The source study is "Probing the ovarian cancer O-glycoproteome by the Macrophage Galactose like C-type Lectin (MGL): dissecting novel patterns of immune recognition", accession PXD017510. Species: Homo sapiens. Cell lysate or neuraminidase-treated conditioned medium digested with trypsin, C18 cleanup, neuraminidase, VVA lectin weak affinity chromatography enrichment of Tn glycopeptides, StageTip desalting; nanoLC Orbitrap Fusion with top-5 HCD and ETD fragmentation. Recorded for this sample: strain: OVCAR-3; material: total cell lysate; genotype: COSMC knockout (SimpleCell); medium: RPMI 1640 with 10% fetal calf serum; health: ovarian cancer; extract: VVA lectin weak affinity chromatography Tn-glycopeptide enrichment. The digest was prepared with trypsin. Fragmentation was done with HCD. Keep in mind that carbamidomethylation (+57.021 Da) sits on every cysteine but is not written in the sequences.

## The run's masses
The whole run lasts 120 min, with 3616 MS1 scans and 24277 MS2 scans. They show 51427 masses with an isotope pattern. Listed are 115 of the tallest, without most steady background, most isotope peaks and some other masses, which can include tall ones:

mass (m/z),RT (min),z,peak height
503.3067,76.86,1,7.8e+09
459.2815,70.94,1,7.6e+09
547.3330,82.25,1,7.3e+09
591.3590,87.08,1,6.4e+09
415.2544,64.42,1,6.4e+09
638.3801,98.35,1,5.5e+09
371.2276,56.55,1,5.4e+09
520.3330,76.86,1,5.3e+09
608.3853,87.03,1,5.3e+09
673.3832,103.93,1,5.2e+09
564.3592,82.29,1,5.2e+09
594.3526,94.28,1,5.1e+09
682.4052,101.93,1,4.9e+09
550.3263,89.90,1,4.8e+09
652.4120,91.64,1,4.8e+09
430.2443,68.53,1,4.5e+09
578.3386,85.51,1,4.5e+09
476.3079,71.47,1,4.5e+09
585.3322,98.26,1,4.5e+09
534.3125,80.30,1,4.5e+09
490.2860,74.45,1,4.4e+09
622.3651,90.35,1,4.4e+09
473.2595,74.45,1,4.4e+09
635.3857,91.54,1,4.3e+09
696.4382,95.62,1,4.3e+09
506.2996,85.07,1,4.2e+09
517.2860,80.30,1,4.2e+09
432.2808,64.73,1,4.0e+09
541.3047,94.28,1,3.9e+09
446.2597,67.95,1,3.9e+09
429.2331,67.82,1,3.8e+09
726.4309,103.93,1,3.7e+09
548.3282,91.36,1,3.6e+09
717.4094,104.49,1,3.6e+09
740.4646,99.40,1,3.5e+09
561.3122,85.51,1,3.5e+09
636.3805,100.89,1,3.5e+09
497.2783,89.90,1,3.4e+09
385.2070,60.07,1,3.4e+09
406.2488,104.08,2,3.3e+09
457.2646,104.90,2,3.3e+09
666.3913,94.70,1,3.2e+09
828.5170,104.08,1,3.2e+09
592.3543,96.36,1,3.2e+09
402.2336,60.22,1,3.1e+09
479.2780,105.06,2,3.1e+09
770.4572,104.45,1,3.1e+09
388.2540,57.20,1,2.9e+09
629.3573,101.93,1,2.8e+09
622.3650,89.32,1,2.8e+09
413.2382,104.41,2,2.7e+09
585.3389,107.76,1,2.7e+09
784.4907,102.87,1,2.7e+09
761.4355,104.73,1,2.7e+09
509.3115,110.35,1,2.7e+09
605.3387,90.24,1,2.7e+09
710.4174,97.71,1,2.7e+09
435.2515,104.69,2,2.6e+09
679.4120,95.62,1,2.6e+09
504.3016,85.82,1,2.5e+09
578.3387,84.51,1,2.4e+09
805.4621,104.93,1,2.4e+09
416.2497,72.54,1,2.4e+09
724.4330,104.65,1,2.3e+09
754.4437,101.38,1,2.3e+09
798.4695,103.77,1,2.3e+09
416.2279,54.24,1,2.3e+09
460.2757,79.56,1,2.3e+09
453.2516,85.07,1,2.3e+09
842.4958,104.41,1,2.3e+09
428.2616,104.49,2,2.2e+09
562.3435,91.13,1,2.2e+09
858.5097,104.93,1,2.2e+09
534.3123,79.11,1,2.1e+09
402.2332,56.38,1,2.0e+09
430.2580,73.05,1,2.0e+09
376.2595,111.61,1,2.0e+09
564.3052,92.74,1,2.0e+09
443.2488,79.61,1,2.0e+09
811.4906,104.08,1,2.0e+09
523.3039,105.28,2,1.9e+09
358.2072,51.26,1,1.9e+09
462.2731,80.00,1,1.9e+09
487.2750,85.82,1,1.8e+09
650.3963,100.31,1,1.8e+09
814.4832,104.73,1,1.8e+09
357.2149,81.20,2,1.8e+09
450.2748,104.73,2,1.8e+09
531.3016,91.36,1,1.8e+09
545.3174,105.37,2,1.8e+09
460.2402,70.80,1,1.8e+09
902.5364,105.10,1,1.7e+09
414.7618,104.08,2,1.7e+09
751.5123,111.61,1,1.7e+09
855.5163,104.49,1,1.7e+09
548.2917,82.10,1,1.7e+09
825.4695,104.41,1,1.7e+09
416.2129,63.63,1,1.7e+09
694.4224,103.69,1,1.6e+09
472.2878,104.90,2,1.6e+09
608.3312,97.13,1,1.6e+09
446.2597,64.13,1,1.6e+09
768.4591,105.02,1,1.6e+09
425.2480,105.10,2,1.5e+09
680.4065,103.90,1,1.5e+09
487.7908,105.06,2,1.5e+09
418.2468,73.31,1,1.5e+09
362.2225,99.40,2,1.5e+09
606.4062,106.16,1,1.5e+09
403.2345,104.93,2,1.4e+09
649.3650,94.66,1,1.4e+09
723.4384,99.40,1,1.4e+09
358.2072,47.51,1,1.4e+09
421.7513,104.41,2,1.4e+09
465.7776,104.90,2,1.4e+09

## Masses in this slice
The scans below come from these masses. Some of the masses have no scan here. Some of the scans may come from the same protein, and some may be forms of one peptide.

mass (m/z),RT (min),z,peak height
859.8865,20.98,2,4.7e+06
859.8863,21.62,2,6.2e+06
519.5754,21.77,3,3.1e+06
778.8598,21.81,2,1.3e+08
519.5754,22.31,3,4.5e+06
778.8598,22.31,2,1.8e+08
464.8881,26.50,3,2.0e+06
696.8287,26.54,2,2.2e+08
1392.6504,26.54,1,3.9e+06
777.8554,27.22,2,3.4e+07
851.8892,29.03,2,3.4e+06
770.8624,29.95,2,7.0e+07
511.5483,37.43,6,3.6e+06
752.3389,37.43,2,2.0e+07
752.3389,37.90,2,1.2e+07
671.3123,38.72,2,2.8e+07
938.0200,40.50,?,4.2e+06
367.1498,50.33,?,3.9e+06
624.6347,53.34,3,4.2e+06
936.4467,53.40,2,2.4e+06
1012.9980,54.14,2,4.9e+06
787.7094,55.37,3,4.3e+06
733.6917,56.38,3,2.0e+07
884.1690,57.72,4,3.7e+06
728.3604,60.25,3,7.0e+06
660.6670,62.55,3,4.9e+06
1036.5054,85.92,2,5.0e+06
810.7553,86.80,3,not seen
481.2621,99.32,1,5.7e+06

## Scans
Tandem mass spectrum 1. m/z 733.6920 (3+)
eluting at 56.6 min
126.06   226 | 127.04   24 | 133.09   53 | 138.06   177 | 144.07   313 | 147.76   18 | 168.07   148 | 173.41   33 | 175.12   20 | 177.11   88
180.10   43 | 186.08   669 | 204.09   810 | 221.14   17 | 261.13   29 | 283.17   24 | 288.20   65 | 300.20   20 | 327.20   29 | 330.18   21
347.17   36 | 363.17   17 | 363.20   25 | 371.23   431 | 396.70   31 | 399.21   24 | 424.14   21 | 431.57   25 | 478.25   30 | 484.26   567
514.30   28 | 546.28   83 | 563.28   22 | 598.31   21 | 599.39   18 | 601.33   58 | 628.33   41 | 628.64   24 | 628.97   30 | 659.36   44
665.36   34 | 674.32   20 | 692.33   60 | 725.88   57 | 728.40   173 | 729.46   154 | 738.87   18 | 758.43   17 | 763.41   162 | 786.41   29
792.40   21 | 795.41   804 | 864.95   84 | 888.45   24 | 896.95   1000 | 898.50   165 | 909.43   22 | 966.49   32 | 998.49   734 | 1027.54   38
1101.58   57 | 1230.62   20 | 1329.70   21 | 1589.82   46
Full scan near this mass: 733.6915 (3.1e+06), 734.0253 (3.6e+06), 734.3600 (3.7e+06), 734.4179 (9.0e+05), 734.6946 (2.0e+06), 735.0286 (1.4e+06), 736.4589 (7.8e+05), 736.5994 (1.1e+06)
Explained peaks: {"175.12": "y1 +R", "288.20": "y2 +I", "514.30": "y4 +PE", "601.33": "y5 +S", "898.50": "y8 +PSI", "1027.54": "y9 +E", "1329.70": "y12 +SSK", "665.36": "y12²⁺", "738.87": "y13²⁺ +M(+15.99)", "261.13": "b2 +IM(+15.99)", "563.28": "b5 +SSK", "692.33": "b6 +E", "628.33": "b6-CH4SO", "674.32": "b6-H2O", "138.06": "ox HexNAc fragment", "144.07": "ox HexNAc fragment", "168.07": "ox HexNAc-2H2O", "186.08": "ox HexNAc-H2O", "204.09": "ox HexNAc", "598.31": "Y1³⁺", "795.41": "Y0²⁺", "896.95": "Y1²⁺", "1589.82": "Y0"}
Candidate sequences:
1) IM(+15.99)SSKEPSISPEIR plus O-linked sugar of composition HexNAc3 (+609.238 Da), site not determined, probability 90%
Protein: Mucin-16 (MUC16, Q8WXI7)

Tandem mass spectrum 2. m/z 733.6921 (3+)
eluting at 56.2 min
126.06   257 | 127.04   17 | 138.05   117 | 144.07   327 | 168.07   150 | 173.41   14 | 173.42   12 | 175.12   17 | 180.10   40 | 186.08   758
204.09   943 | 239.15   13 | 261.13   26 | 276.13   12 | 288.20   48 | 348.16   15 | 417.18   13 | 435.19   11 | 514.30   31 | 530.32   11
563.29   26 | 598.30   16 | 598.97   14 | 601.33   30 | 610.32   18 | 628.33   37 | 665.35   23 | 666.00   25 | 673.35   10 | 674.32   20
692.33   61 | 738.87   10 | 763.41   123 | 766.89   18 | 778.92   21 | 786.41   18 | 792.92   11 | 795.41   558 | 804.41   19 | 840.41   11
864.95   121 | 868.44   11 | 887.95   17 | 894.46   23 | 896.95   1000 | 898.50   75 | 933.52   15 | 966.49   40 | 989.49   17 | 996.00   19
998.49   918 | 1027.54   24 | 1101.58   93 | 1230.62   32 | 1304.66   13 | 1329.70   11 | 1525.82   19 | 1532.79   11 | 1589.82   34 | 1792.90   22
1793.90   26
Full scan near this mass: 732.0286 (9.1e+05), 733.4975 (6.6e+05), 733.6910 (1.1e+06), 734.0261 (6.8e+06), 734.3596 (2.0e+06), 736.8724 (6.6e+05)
Explained peaks: {"175.12": "y1 +R", "288.20": "y2 +I", "514.30": "y4 +PE", "601.33": "y5 +S", "898.50": "y8 +PSI", "1027.54": "y9 +E", "1329.70": "y12 +SSK", "665.35": "y12²⁺", "738.87": "y13²⁺ +M(+15.99)", "261.13": "b2 +IM(+15.99)", "348.16": "b3 +S", "435.19": "b4 +S", "563.29": "b5 +K", "692.33": "b6 +E", "989.49": "b9 +PSI", "417.18": "b4-H2O", "628.33": "b6-CH4SO", "674.32": "b6-H2O", "138.05": "ox HexNAc fragment", "144.07": "ox HexNAc fragment", "168.07": "ox HexNAc-2H2O", "186.08": "ox HexNAc-H2O", "204.09": "ox HexNAc", "598.30": "Y1³⁺", "795.41": "Y0²⁺", "896.95": "Y1²⁺", "1589.82": "Y0", "1792.90": "Y1", "1793.90": "Y1 isotope"}
Candidate sequences:
1) IM(+15.99)SSKEPSISPEIR, carrying O-linked sugar of composition HexNAc3 (+609.238 Da) at an undetermined site, probability 90%
Protein: Mucin-16 (MUC16, Q8WXI7)

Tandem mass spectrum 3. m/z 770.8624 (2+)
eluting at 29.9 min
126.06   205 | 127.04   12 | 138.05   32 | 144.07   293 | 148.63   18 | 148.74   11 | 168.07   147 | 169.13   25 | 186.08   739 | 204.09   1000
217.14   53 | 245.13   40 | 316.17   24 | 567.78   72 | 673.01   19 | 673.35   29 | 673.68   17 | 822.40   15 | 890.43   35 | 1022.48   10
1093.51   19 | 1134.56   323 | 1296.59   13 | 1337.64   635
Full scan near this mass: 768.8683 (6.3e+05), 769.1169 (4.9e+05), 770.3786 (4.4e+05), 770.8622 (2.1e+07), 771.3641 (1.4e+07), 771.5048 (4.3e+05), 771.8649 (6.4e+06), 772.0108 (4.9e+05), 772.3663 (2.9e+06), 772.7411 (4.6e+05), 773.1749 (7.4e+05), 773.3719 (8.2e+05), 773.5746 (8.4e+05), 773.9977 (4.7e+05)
Explained peaks: no assignments
Candidate sequences: none found

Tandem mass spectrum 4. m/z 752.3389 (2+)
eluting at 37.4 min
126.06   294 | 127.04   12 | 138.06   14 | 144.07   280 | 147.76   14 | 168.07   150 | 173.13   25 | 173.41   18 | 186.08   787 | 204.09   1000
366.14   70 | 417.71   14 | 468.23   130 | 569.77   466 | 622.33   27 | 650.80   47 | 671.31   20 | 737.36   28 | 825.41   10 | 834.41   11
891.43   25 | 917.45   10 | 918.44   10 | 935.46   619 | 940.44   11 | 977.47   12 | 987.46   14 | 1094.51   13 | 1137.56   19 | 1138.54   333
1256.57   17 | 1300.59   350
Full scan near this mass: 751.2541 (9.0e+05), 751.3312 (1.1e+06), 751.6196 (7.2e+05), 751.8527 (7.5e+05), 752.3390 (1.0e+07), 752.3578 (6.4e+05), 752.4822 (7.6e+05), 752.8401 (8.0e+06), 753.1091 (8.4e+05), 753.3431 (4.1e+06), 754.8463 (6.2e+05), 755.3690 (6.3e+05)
Explained peaks: {"622.33": "y5", "737.36": "y6 +D", "834.41": "y7 +P", "417.71": "y7²⁺", "138.06": "ox HexNAc fragment", "144.07": "ox HexNAc fragment", "168.07": "ox HexNAc-2H2O", "186.08": "ox HexNAc-H2O", "204.09": "ox HexNAc", "366.14": "ox HexHexNAc", "468.23": "Y0²⁺", "569.77": "Y1²⁺", "935.46": "Y0", "1138.54": "Y1"}
Candidate sequences:
1) TPDATFQR + O-linked sugar of composition HexNAc2Hex1 (+568.212 Da) (site open), probability 90%
Protein: Mucin-16 (MUC16, Q8WXI7)

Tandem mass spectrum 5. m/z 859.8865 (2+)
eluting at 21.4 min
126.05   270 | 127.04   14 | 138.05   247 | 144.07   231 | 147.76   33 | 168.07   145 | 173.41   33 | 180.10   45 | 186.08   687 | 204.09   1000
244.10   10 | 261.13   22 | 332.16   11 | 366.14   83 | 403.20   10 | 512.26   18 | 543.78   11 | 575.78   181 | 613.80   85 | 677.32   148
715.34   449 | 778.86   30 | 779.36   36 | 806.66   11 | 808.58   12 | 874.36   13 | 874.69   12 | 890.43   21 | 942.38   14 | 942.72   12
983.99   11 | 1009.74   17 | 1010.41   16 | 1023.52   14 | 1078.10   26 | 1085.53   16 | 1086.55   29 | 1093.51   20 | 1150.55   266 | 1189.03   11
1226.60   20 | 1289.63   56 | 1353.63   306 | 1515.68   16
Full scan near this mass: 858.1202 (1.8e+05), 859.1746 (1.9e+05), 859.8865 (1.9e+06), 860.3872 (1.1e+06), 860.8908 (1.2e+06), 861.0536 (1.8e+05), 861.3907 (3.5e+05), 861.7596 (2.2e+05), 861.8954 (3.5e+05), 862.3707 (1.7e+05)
Explained peaks: no assignments
Candidate sequences: unidentified

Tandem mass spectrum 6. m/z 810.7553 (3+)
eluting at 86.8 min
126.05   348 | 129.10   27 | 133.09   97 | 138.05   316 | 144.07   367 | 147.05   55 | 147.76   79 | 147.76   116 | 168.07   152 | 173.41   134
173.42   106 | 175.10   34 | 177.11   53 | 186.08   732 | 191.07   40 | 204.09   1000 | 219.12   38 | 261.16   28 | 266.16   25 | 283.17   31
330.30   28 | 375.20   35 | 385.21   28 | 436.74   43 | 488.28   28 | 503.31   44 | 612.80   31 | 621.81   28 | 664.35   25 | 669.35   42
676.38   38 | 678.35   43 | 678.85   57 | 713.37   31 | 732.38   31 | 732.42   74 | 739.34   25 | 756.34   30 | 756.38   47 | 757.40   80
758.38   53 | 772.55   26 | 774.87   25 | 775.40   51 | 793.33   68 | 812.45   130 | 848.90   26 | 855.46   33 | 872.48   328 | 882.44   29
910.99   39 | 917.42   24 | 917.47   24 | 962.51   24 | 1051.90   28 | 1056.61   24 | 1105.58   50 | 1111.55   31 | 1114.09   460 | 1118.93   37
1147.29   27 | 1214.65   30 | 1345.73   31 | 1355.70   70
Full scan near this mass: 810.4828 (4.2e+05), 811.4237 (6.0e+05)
Explained peaks: {"261.16": "y2 +NK", "375.20": "y3 +N", "488.28": "y4 +L", "872.48": "y8", "436.74": "y8²⁺", "1056.61": "y10 +AI", "1345.73": "y13 +STT", "266.16": "b2 +HK", "882.44": "b7", "621.81": "b11²⁺", "1355.70": "b12 +I", "678.35": "b12²⁺", "129.10": "y1-H2O", "855.46": "y8-NH3", "612.80": "b11-H2O²⁺", "669.35": "b12-H2O²⁺", "138.05": "ox HexNAc fragment", "144.07": "ox HexNAc fragment", "168.07": "ox HexNAc-2H2O", "186.08": "ox HexNAc-H2O", "204.09": "ox HexNAc", "1114.09": "Y0²⁺", "385.21": "internal-PSTV", "678.85": "b12²⁺ isotope"}
Candidate sequences:
1) HKTETWVSTTAIPSTVLNNK with O-linked sugar of composition HexNAc1 (+203.079 Da); the site is not settled, probability 90%
Protein: Mucin-16 (MUC16, Q8WXI7)

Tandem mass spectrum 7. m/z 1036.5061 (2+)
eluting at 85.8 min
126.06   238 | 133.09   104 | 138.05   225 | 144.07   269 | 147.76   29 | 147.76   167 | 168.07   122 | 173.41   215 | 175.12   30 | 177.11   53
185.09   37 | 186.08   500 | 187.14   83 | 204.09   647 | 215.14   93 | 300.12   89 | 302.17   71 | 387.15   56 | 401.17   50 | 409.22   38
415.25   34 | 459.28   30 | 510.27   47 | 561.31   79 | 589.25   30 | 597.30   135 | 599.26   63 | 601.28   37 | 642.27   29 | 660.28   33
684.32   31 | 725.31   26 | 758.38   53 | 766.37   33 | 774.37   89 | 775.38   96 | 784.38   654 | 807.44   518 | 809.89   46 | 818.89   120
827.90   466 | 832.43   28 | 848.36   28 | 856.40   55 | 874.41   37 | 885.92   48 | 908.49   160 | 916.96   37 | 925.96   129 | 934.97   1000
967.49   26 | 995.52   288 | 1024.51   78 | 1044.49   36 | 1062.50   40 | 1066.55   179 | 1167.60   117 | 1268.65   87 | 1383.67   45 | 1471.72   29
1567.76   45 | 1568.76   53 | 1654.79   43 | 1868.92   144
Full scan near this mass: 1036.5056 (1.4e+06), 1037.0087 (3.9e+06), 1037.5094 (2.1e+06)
Explained peaks: {"175.12": "y1 +R", "409.22": "y3 +FS", "510.27": "y4 +T", "597.30": "y5 +S", "807.44": "y7 +PI", "908.49": "y8 +T", "995.52": "y9 +S", "1066.55": "y10 +A", "1167.60": "y11 +T", "1268.65": "y12 +T", "1383.67": "y13 +D", "1567.76": "y15 +PS", "784.38": "y15²⁺", "1654.79": "y16 +S", "827.90": "y16²⁺", "215.14": "b2 +TL", "302.17": "b3 +S", "601.28": "b6 +PSD", "874.41": "b9 +TTA", "1062.50": "b11 +ST", "775.38": "y15-H2O²⁺", "818.89": "y16-H2O²⁺", "684.32": "b7-H2O", "856.40": "b9-H2O", "1044.49": "b11-H2O", "187.14": "a2", "138.05": "ox HexNAc fragment", "144.07": "ox HexNAc fragment", "168.07": "ox HexNAc-2H2O", "186.08": "ox HexNAc-H2O", "204.09": "ox HexNAc", "934.97": "Y0²⁺", "1868.92": "Y0", "185.09": "internal-SP", "300.12": "internal-PSD", "387.15": "internal-SPSD", "401.17": "internal-PSDT", "1568.76": "y15 isotope"}
Candidate sequences:
1) TLSPSDTTASTPISTFSR plus O-linked sugar of composition HexNAc1 (+203.079 Da), site not determined, probability 90%
Protein: Mucin-16 (MUC16, Q8WXI7)

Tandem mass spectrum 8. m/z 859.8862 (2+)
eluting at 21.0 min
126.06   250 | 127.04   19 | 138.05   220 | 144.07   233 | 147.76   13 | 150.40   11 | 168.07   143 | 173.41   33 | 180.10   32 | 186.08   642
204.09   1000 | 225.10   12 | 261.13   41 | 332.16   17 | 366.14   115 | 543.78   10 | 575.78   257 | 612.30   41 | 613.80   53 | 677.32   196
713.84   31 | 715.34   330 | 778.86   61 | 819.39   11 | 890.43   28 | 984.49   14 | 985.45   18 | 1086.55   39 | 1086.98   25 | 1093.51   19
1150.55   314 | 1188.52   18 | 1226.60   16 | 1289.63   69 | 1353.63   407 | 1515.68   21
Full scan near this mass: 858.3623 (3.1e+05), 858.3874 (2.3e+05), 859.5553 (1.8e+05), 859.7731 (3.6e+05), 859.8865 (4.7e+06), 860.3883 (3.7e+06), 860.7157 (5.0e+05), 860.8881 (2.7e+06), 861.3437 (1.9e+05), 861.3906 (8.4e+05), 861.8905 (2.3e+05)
Explained peaks: no assignments
Candidate sequences: unknown

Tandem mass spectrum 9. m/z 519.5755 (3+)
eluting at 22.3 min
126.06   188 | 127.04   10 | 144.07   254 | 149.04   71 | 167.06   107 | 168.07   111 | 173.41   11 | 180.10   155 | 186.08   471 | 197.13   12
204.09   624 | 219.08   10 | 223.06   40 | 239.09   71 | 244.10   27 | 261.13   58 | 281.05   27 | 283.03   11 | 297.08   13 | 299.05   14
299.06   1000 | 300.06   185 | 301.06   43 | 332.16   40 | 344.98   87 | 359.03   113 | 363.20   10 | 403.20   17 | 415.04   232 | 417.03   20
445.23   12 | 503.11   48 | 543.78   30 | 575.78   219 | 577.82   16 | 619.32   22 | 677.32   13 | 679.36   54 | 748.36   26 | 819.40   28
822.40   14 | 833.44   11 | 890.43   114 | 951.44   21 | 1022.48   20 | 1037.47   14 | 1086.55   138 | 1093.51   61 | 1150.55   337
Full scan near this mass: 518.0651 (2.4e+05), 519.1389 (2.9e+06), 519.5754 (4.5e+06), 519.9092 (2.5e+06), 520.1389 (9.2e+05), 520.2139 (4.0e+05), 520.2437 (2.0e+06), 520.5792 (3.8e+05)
Explained peaks: no assignments
Candidate sequences: unknown

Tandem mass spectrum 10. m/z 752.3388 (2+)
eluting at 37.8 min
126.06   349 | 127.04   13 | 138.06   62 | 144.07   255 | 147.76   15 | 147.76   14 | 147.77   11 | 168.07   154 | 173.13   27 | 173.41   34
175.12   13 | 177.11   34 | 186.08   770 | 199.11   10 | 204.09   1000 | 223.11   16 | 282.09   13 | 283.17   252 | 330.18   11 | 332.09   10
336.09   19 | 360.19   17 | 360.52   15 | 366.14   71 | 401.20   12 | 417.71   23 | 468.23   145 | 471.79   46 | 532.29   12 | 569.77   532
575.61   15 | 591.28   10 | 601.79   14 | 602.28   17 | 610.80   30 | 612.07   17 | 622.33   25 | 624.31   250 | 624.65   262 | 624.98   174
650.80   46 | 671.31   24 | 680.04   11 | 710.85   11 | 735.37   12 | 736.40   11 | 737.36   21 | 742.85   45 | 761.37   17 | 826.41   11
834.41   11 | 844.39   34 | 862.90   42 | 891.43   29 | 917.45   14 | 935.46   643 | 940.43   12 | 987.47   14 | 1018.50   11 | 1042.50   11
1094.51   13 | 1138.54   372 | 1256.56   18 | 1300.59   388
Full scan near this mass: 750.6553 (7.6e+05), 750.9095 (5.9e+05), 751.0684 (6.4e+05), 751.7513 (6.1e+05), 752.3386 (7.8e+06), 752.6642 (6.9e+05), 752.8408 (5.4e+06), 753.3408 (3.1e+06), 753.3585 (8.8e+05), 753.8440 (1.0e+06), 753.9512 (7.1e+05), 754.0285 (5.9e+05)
Explained peaks: {"175.12": "y1 +R", "622.33": "y5", "737.36": "y6 +D", "834.41": "y7 +P", "417.71": "y7²⁺", "199.11": "b2 +TP", "138.06": "ox HexNAc fragment", "144.07": "ox HexNAc fragment", "168.07": "ox HexNAc-2H2O", "186.08": "ox HexNAc-H2O", "204.09": "ox HexNAc", "366.14": "ox HexHexNAc", "468.23": "Y0²⁺", "569.77": "Y1²⁺", "935.46": "Y0", "1138.54": "Y1"}
Candidate sequences:
1) TPDATFQR and O-linked sugar of composition HexNAc2Hex1 (+568.212 Da), position not fixed by the fragments, probability 90%
Protein: Mucin-16 (MUC16, Q8WXI7)

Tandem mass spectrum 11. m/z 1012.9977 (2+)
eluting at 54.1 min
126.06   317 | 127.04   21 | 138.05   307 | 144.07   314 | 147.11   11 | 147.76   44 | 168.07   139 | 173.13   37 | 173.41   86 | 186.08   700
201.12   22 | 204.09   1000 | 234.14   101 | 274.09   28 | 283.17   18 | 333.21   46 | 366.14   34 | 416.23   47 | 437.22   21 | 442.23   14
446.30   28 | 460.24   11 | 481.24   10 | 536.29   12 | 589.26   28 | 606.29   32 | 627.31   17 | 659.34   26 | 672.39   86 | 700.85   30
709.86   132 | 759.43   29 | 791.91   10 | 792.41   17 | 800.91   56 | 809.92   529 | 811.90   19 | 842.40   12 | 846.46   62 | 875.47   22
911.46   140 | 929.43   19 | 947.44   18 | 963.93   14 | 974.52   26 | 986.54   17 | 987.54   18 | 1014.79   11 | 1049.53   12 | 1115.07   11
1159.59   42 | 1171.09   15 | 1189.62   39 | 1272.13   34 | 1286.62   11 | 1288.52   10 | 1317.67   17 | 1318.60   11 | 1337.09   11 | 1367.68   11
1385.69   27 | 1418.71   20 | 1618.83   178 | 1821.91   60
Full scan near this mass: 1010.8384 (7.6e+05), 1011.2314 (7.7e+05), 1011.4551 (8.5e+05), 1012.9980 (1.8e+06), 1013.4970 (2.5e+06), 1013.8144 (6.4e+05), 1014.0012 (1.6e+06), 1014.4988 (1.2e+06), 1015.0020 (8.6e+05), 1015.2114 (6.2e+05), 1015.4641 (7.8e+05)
Explained peaks: no assignments
Candidate sequences: no confident match

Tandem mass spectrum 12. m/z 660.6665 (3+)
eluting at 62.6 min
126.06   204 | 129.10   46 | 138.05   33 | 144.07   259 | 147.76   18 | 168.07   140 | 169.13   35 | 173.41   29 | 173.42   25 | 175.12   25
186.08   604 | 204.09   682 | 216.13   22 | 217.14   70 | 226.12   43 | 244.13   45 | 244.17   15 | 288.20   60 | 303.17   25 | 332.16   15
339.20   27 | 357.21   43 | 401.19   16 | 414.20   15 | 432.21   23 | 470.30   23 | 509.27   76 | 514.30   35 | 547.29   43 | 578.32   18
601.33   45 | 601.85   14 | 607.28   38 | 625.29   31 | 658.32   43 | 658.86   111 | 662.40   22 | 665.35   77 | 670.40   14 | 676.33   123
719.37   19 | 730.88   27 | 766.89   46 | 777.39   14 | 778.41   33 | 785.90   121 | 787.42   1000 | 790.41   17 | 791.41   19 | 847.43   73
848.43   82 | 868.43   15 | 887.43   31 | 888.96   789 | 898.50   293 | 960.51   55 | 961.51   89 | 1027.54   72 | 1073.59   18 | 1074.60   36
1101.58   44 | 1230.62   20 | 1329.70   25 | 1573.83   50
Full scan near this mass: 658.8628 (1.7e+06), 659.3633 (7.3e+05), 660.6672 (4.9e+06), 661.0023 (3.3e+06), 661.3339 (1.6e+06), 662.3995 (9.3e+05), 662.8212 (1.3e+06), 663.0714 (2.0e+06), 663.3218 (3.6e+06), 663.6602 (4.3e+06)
Explained peaks: {"175.12": "y1 +R", "288.20": "y2 +I", "514.30": "y4 +PE", "601.33": "y5 +S", "898.50": "y8 +PSI", "1027.54": "y9 +E", "578.32": "y10²⁺ +K", "868.43": "y12²⁺ +S(+203.08)S(+203.08)", "217.14": "a2"}
Candidate sequences:
1) IMS(+203.08)S(+203.08)KEPSISPEIR, probability 30%
2) anything else, probability 70%
Protein: Mucin-16 (MUC16, Q8WXI7), if the peptide is right

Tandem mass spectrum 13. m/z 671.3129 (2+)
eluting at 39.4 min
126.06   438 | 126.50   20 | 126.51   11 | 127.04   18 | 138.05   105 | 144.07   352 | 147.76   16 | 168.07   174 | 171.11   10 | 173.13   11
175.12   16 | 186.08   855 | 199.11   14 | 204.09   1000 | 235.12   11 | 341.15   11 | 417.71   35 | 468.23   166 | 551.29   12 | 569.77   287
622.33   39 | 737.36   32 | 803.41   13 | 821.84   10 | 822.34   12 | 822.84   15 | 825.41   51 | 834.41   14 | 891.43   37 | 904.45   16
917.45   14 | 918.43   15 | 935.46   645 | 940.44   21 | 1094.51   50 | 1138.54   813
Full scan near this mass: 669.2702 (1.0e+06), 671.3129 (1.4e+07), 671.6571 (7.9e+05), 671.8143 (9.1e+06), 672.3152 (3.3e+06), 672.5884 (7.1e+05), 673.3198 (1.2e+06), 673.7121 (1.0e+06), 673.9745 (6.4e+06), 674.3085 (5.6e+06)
Explained peaks: {"175.12": "y1 +R", "551.29": "y4 +TFQ", "622.33": "y5 +A", "737.36": "y6 +D", "834.41": "y7 +P", "417.71": "y7²⁺", "199.11": "b2 +TP", "171.11": "a2", "138.05": "ox HexNAc fragment", "144.07": "ox HexNAc fragment", "168.07": "ox HexNAc-2H2O", "186.08": "ox HexNAc-H2O", "204.09": "ox HexNAc", "468.23": "Y0²⁺", "569.77": "Y1²⁺", "935.46": "Y0", "1138.54": "Y1"}
Candidate sequences:
1) TPDATFQR with O-linked sugar of composition HexNAc2 (+406.159 Da) (unlocalised), probability 90%
Protein: Mucin-16 (MUC16, Q8WXI7)

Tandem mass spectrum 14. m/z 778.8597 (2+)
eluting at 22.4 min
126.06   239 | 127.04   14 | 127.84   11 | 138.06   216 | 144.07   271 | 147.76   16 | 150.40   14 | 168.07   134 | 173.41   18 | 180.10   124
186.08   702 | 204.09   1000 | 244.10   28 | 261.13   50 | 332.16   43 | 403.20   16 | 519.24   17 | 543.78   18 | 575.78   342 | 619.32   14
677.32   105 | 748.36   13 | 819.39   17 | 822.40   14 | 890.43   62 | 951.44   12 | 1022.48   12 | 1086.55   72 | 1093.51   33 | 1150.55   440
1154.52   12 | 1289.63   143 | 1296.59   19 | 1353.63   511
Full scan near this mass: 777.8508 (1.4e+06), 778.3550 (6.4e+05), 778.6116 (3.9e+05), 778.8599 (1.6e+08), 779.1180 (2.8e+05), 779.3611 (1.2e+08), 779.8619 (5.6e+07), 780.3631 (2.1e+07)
Explained peaks: {"619.32": "y5", "748.36": "y6 +E", "819.39": "y7 +A", "890.43": "y8 +A", "519.24": "y9²⁺ +M(+15.99)", "261.13": "b2 +IM(+15.99)", "332.16": "b3 +A", "403.20": "b4 +A", "138.06": "ox HexNAc fragment", "144.07": "ox HexNAc fragment", "168.07": "ox HexNAc-2H2O", "186.08": "ox HexNAc-H2O", "204.09": "ox HexNAc", "575.78": "Y0²⁺", "677.32": "Y1²⁺", "1150.55": "Y0", "1353.63": "Y1"}
Candidate sequences:
1) IM(+15.99)AAEQQTSR with O-linked sugar of composition HexNAc2 (+406.159 Da) (unlocalised), probability 90%
Protein: Mucin-16 (MUC16, Q8WXI7)

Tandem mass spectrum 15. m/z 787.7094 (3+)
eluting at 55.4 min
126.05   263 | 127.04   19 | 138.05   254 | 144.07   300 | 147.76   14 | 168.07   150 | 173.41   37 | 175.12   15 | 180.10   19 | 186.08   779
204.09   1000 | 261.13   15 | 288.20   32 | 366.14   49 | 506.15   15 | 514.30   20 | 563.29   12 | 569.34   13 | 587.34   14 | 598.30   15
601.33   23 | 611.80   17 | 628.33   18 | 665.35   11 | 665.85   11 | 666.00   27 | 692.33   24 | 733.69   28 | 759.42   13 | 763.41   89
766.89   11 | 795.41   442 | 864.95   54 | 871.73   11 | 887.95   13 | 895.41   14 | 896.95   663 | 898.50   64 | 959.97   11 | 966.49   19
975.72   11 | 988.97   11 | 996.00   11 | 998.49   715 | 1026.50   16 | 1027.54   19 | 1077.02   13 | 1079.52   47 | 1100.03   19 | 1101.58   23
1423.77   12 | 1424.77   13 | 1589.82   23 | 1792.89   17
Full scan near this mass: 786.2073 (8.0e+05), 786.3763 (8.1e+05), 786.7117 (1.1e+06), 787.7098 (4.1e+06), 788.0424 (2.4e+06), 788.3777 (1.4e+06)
Explained peaks: {"175.12": "y1 +R", "288.20": "y2 +I", "514.30": "y4 +PE", "601.33": "y5 +S", "898.50": "y8 +PSI", "1027.54": "y9 +E", "665.35": "y12²⁺ +SSK", "261.13": "b2 +IM(+15.99)", "563.29": "b5 +SSK", "692.33": "b6 +E", "628.33": "b6-CH4SO", "138.05": "ox HexNAc fragment", "144.07": "ox HexNAc fragment", "168.07": "ox HexNAc-2H2O", "186.08": "ox HexNAc-H2O", "204.09": "ox HexNAc", "366.14": "ox HexHexNAc", "598.30": "Y1³⁺", "795.41": "Y0²⁺", "896.95": "Y1²⁺", "1589.82": "Y0", "1792.89": "Y1", "665.85": "y12²⁺ isotope"}
Candidate sequences:
1) IM(+15.99)SSKEPSISPEIR + O-linked sugar of composition HexNAc3Hex1 (+771.291 Da) (site open), probability 90%
Protein: Mucin-16 (MUC16, Q8WXI7)

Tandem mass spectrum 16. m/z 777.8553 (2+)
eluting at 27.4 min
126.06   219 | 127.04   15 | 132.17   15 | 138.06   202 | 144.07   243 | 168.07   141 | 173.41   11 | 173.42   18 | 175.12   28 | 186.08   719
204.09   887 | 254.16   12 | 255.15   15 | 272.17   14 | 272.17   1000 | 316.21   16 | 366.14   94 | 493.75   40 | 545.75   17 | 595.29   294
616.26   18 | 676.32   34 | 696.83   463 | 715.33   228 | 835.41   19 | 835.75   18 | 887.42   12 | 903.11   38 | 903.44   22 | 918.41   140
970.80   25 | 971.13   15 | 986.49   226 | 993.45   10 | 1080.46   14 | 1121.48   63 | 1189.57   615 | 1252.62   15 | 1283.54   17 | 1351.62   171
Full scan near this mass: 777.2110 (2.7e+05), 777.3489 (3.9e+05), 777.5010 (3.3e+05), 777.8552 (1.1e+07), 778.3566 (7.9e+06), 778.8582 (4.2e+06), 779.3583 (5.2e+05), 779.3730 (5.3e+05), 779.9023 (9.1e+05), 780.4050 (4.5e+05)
Explained peaks: no assignments
Candidate sequences: no reliable match

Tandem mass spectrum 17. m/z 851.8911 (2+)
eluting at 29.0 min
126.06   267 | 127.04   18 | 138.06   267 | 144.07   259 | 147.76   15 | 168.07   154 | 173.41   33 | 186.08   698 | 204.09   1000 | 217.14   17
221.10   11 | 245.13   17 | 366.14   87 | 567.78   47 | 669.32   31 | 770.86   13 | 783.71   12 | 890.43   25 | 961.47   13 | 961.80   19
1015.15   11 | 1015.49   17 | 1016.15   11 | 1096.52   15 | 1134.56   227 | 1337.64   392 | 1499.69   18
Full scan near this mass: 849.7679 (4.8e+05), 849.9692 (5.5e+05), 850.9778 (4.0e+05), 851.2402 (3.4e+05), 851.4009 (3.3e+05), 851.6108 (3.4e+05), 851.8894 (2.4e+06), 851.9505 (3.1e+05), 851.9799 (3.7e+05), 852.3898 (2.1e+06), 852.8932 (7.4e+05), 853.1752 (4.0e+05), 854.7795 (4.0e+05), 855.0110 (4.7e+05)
Explained peaks: no assignments
Candidate sequences: unknown

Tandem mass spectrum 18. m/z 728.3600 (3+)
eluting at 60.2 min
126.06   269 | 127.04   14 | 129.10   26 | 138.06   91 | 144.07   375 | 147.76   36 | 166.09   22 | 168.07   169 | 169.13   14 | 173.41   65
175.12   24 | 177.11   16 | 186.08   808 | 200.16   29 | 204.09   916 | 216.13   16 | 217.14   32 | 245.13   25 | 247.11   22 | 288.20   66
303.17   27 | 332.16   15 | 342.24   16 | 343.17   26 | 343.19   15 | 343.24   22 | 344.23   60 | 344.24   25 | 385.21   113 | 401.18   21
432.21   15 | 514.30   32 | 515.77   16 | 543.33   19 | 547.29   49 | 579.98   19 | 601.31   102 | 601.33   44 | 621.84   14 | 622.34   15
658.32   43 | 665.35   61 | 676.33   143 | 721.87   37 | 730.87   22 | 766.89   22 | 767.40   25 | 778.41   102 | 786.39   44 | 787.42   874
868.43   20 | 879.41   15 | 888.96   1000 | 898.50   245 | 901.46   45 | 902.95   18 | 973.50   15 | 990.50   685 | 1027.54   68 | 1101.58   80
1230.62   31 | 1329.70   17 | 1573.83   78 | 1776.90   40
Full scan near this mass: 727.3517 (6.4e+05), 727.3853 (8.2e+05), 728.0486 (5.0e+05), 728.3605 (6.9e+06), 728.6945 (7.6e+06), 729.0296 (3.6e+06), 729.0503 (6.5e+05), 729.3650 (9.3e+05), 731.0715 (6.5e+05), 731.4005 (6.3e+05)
Explained peaks: {"175.12": "y1 +R", "288.20": "y2 +I", "514.30": "y4 +PE", "601.33": "y5 +S", "898.50": "y8 +PSI", "1027.54": "y9 +E", "621.84": "y11²⁺ +SK", "1329.70": "y12 +S", "665.35": "y12²⁺", "730.87": "y13²⁺ +M", "245.13": "b2 +IM", "332.16": "b3 +S", "547.29": "b5 +SK", "676.33": "b6 +E", "973.50": "b9 +PSI", "721.87": "y13-H2O²⁺", "401.18": "b4-H2O", "658.32": "b6-H2O", "217.14": "a2", "138.06": "ox HexNAc fragment", "144.07": "ox HexNAc fragment", "168.07": "ox HexNAc-2H2O", "186.08": "ox HexNAc-H2O", "204.09": "ox HexNAc", "787.42": "Y0²⁺", "888.96": "Y1²⁺", "1573.83": "Y0", "1776.90": "Y1", "216.13": "internal-SK", "303.17": "internal-SSK", "385.21": "internal-PSIS", "432.21": "internal-SSKE", "622.34": "y11²⁺ isotope"}
Candidate sequences:
1) IMSSKEPSISPEIR and O-linked sugar of composition HexNAc3 (+609.238 Da), position not fixed by the fragments, probability 90%
Protein: Mucin-16 (MUC16, Q8WXI7)

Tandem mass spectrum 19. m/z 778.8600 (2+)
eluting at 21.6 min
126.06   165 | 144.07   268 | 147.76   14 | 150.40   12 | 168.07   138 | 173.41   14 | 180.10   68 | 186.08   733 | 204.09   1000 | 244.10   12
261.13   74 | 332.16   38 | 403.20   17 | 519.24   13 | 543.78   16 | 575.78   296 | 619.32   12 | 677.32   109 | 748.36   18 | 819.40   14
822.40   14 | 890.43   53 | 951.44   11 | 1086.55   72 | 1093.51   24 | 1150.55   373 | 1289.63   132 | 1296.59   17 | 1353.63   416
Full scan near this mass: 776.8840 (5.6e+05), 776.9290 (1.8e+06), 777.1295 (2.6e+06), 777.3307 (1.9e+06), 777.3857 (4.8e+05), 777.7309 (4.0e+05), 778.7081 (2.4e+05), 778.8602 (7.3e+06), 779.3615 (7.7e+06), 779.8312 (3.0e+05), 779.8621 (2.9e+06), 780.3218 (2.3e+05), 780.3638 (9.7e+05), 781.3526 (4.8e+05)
Explained peaks: no assignments
Candidate sequences: unknown

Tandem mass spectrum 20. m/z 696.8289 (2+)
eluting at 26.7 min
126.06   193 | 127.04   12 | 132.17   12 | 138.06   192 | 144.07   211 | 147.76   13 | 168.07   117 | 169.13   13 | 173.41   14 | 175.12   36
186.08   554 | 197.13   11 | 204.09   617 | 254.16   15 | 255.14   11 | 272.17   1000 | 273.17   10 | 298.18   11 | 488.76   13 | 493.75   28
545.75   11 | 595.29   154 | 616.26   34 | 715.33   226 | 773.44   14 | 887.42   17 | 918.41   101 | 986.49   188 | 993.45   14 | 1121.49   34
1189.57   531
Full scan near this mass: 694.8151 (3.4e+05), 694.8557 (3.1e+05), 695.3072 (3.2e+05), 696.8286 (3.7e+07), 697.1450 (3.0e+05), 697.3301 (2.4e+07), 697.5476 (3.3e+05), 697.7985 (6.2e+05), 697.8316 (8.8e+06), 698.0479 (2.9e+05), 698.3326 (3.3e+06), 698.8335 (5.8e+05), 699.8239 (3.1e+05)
Explained peaks: {"175.12": "y1 +R", "272.17": "y2 +P", "887.42": "y9", "197.13": "b2 +VP", "298.18": "b3 +T", "715.33": "b8", "254.16": "y2-H2O", "255.14": "y2-NH3", "169.13": "a2", "138.06": "ox HexNAc fragment", "144.07": "ox HexNAc fragment", "168.07": "ox HexNAc-2H2O", "186.08": "ox HexNAc-H2O", "204.09": "ox HexNAc", "493.75": "Y0²⁺", "595.29": "Y1²⁺", "986.49": "Y0", "1189.57": "Y1"}
Candidate sequences:
1) VPTSGTGDPR, carrying O-linked sugar of composition HexNAc2 (+406.159 Da) at an undetermined site, probability 90%
Protein: Mucin-16 (MUC16, Q8WXI7)

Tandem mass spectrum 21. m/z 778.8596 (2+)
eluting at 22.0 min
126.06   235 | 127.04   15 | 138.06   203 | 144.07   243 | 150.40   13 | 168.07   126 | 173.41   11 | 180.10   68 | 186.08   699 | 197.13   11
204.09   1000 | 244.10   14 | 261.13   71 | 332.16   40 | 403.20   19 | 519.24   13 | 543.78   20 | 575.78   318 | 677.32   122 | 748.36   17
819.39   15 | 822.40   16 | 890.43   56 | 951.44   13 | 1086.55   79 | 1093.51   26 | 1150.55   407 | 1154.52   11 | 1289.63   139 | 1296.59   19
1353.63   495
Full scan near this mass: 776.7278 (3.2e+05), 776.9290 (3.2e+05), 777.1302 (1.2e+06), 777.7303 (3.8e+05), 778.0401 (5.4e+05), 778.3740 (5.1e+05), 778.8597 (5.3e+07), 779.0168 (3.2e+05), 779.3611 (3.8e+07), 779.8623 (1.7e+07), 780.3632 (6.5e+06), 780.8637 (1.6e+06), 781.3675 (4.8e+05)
Explained peaks: {"748.36": "y6", "819.39": "y7 +A", "890.43": "y8 +A", "519.24": "y9²⁺ +M(+15.99)", "261.13": "b2 +IM(+15.99)", "332.16": "b3 +A", "403.20": "b4 +A", "197.13": "b2-CH4SO", "138.06": "ox HexNAc fragment", "144.07": "ox HexNAc fragment", "168.07": "ox HexNAc-2H2O", "186.08": "ox HexNAc-H2O", "204.09": "ox HexNAc", "575.78": "Y0²⁺", "677.32": "Y1²⁺", "1150.55": "Y0", "1353.63": "Y1"}
Candidate sequences:
1) IM(+15.99)AAEQQTSR and O-linked sugar of composition HexNAc2 (+406.159 Da), position not fixed by the fragments, probability 90%
Protein: Mucin-16 (MUC16, Q8WXI7)

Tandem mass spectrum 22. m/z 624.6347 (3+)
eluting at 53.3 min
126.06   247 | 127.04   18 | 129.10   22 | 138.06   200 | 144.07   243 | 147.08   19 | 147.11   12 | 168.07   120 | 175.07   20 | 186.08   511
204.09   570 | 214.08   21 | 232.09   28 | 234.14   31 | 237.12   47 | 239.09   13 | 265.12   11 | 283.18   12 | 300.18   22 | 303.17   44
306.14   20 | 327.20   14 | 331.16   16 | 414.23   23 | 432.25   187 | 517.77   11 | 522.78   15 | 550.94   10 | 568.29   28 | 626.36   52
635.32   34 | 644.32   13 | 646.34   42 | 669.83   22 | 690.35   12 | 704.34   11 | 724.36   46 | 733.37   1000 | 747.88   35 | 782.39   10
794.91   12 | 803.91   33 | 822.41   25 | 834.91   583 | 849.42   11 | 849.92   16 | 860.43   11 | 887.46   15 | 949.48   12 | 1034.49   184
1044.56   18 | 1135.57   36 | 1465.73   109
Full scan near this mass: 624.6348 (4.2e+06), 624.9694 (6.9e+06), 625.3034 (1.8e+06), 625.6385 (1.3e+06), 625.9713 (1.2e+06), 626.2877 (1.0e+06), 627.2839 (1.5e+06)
Explained peaks: {"147.11": "y1 +K", "234.14": "y2 +S", "432.25": "y4 +PT", "644.32": "y6 +PD", "887.46": "y8 +SR", "517.77": "y9²⁺ +F", "1135.57": "y10 +T", "568.29": "y10²⁺", "646.34": "y12²⁺ +GV", "175.07": "b2 +SS", "232.09": "b3 +G", "331.16": "b4 +V", "822.41": "b8", "1034.49": "b10 +PD", "129.10": "y1-H2O", "414.23": "y4-H2O", "214.08": "b3-H2O", "147.08": "a2", "303.17": "a4", "138.06": "ox HexNAc fragment", "144.07": "ox HexNAc fragment", "168.07": "ox HexNAc-2H2O", "186.08": "ox HexNAc-H2O", "204.09": "ox HexNAc", "733.37": "Y0²⁺", "834.91": "Y1²⁺", "1465.73": "Y0"}
Candidate sequences:
1) SSGVTFSRPDPTSK, carrying O-linked sugar of composition HexNAc2 (+406.159 Da) at an undetermined site, probability 90%
Protein: Mucin-16 (MUC16, Q8WXI7)

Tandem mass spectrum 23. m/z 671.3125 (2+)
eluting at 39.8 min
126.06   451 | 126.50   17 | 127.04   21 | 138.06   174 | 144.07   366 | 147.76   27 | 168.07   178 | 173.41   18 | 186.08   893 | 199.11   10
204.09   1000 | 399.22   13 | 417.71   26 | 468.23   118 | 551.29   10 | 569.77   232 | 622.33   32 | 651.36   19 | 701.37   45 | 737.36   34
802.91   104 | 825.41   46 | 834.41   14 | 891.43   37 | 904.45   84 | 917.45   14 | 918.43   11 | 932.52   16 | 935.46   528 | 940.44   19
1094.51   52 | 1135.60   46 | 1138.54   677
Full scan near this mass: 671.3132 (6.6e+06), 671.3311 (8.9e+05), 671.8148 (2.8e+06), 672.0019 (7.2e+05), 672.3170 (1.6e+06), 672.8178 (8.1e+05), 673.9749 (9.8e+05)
Explained peaks: {"551.29": "y4", "622.33": "y5 +A", "737.36": "y6 +D", "834.41": "y7 +P", "417.71": "y7²⁺", "199.11": "b2 +TP", "138.06": "ox HexNAc fragment", "144.07": "ox HexNAc fragment", "168.07": "ox HexNAc-2H2O", "186.08": "ox HexNAc-H2O", "204.09": "ox HexNAc", "468.23": "Y0²⁺", "569.77": "Y1²⁺", "935.46": "Y0", "1138.54": "Y1"}
Candidate sequences:
1) TPDATFQR with O-linked sugar of composition HexNAc2 (+406.159 Da) (unlocalised), probability 90%
Protein: Mucin-16 (MUC16, Q8WXI7)

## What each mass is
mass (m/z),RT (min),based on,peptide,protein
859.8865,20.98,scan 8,no label,-
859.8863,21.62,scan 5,no label,-
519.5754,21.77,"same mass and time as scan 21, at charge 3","IM(+15.99)AAEQQTSR, carrying O-linked sugar of composition HexNAc2 (+406.159 Da) at an undetermined site",MUC16
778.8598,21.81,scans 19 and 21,IM(+15.99)AAEQQTSR with O-linked sugar of composition HexNAc2 (+406.159 Da); the site is not settled,MUC16
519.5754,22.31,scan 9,no label,-
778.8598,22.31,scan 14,"IM(+15.99)AAEQQTSR, carrying O-linked sugar of composition HexNAc2 (+406.159 Da) at an undetermined site",MUC16
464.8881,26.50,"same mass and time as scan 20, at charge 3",VPTSGTGDPR with O-linked sugar of composition HexNAc2 (+406.159 Da) (unlocalised),MUC16
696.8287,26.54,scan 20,VPTSGTGDPR + O-linked sugar of composition HexNAc2 (+406.159 Da) (site open),MUC16
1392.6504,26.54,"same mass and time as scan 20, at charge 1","VPTSGTGDPR, carrying O-linked sugar of composition HexNAc2 (+406.159 Da) at an undetermined site",MUC16
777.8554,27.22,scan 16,no label,-
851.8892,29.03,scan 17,no label,-
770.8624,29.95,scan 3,no label,-
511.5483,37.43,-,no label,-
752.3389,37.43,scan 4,TPDATFQR with O-linked sugar of composition HexNAc2Hex1 (+568.212 Da); the site is not settled,MUC16
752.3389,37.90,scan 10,TPDATFQR with O-linked sugar of composition HexNAc2Hex1 (+568.212 Da) (unlocalised),MUC16
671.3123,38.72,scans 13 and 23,TPDATFQR + O-linked sugar of composition HexNAc2 (+406.159 Da) (site open),MUC16
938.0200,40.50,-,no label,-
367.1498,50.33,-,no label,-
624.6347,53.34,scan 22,"SSGVTFSRPDPTSK plus O-linked sugar of composition HexNAc2 (+406.159 Da), site not determined",MUC16
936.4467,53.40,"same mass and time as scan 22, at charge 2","SSGVTFSRPDPTSK plus O-linked sugar of composition HexNAc2 (+406.159 Da), site not determined",MUC16
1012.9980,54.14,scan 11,no label,-
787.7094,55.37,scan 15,IM(+15.99)SSKEPSISPEIR + O-linked sugar of composition HexNAc3Hex1 (+771.291 Da) (site open),MUC16
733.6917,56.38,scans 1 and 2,"IM(+15.99)SSKEPSISPEIR, carrying O-linked sugar of composition HexNAc3 (+609.238 Da) at an undetermined site",MUC16
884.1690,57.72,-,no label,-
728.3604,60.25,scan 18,IMSSKEPSISPEIR + O-linked sugar of composition HexNAc3 (+609.238 Da) (site open),MUC16
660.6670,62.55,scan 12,IMS(+203.08)S(+203.08)KEPSISPEIR (only a guess),"MUC16, if the peptide is right"
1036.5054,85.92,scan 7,"TLSPSDTTASTPISTFSR plus O-linked sugar of composition HexNAc1 (+203.079 Da), site not determined",MUC16
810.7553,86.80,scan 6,"HKTETWVSTTAIPSTVLNNK and O-linked sugar of composition HexNAc1 (+203.079 Da), position not fixed by the fragments",MUC16
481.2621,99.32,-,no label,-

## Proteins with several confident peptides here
- Scans 1, 2, 4, 6, 7, 10, 13, 14, 15, 18, 20, 21, 22 and 23: 7 peptides of Mucin-16 (MUC16, Q8WXI7). These scans cover residues 2977-2986, 3208-3221, 3388-3417, 3662-3679, 3795-3808 and 3845-3852 of its 14507 residues. Scan 12 may belong here too.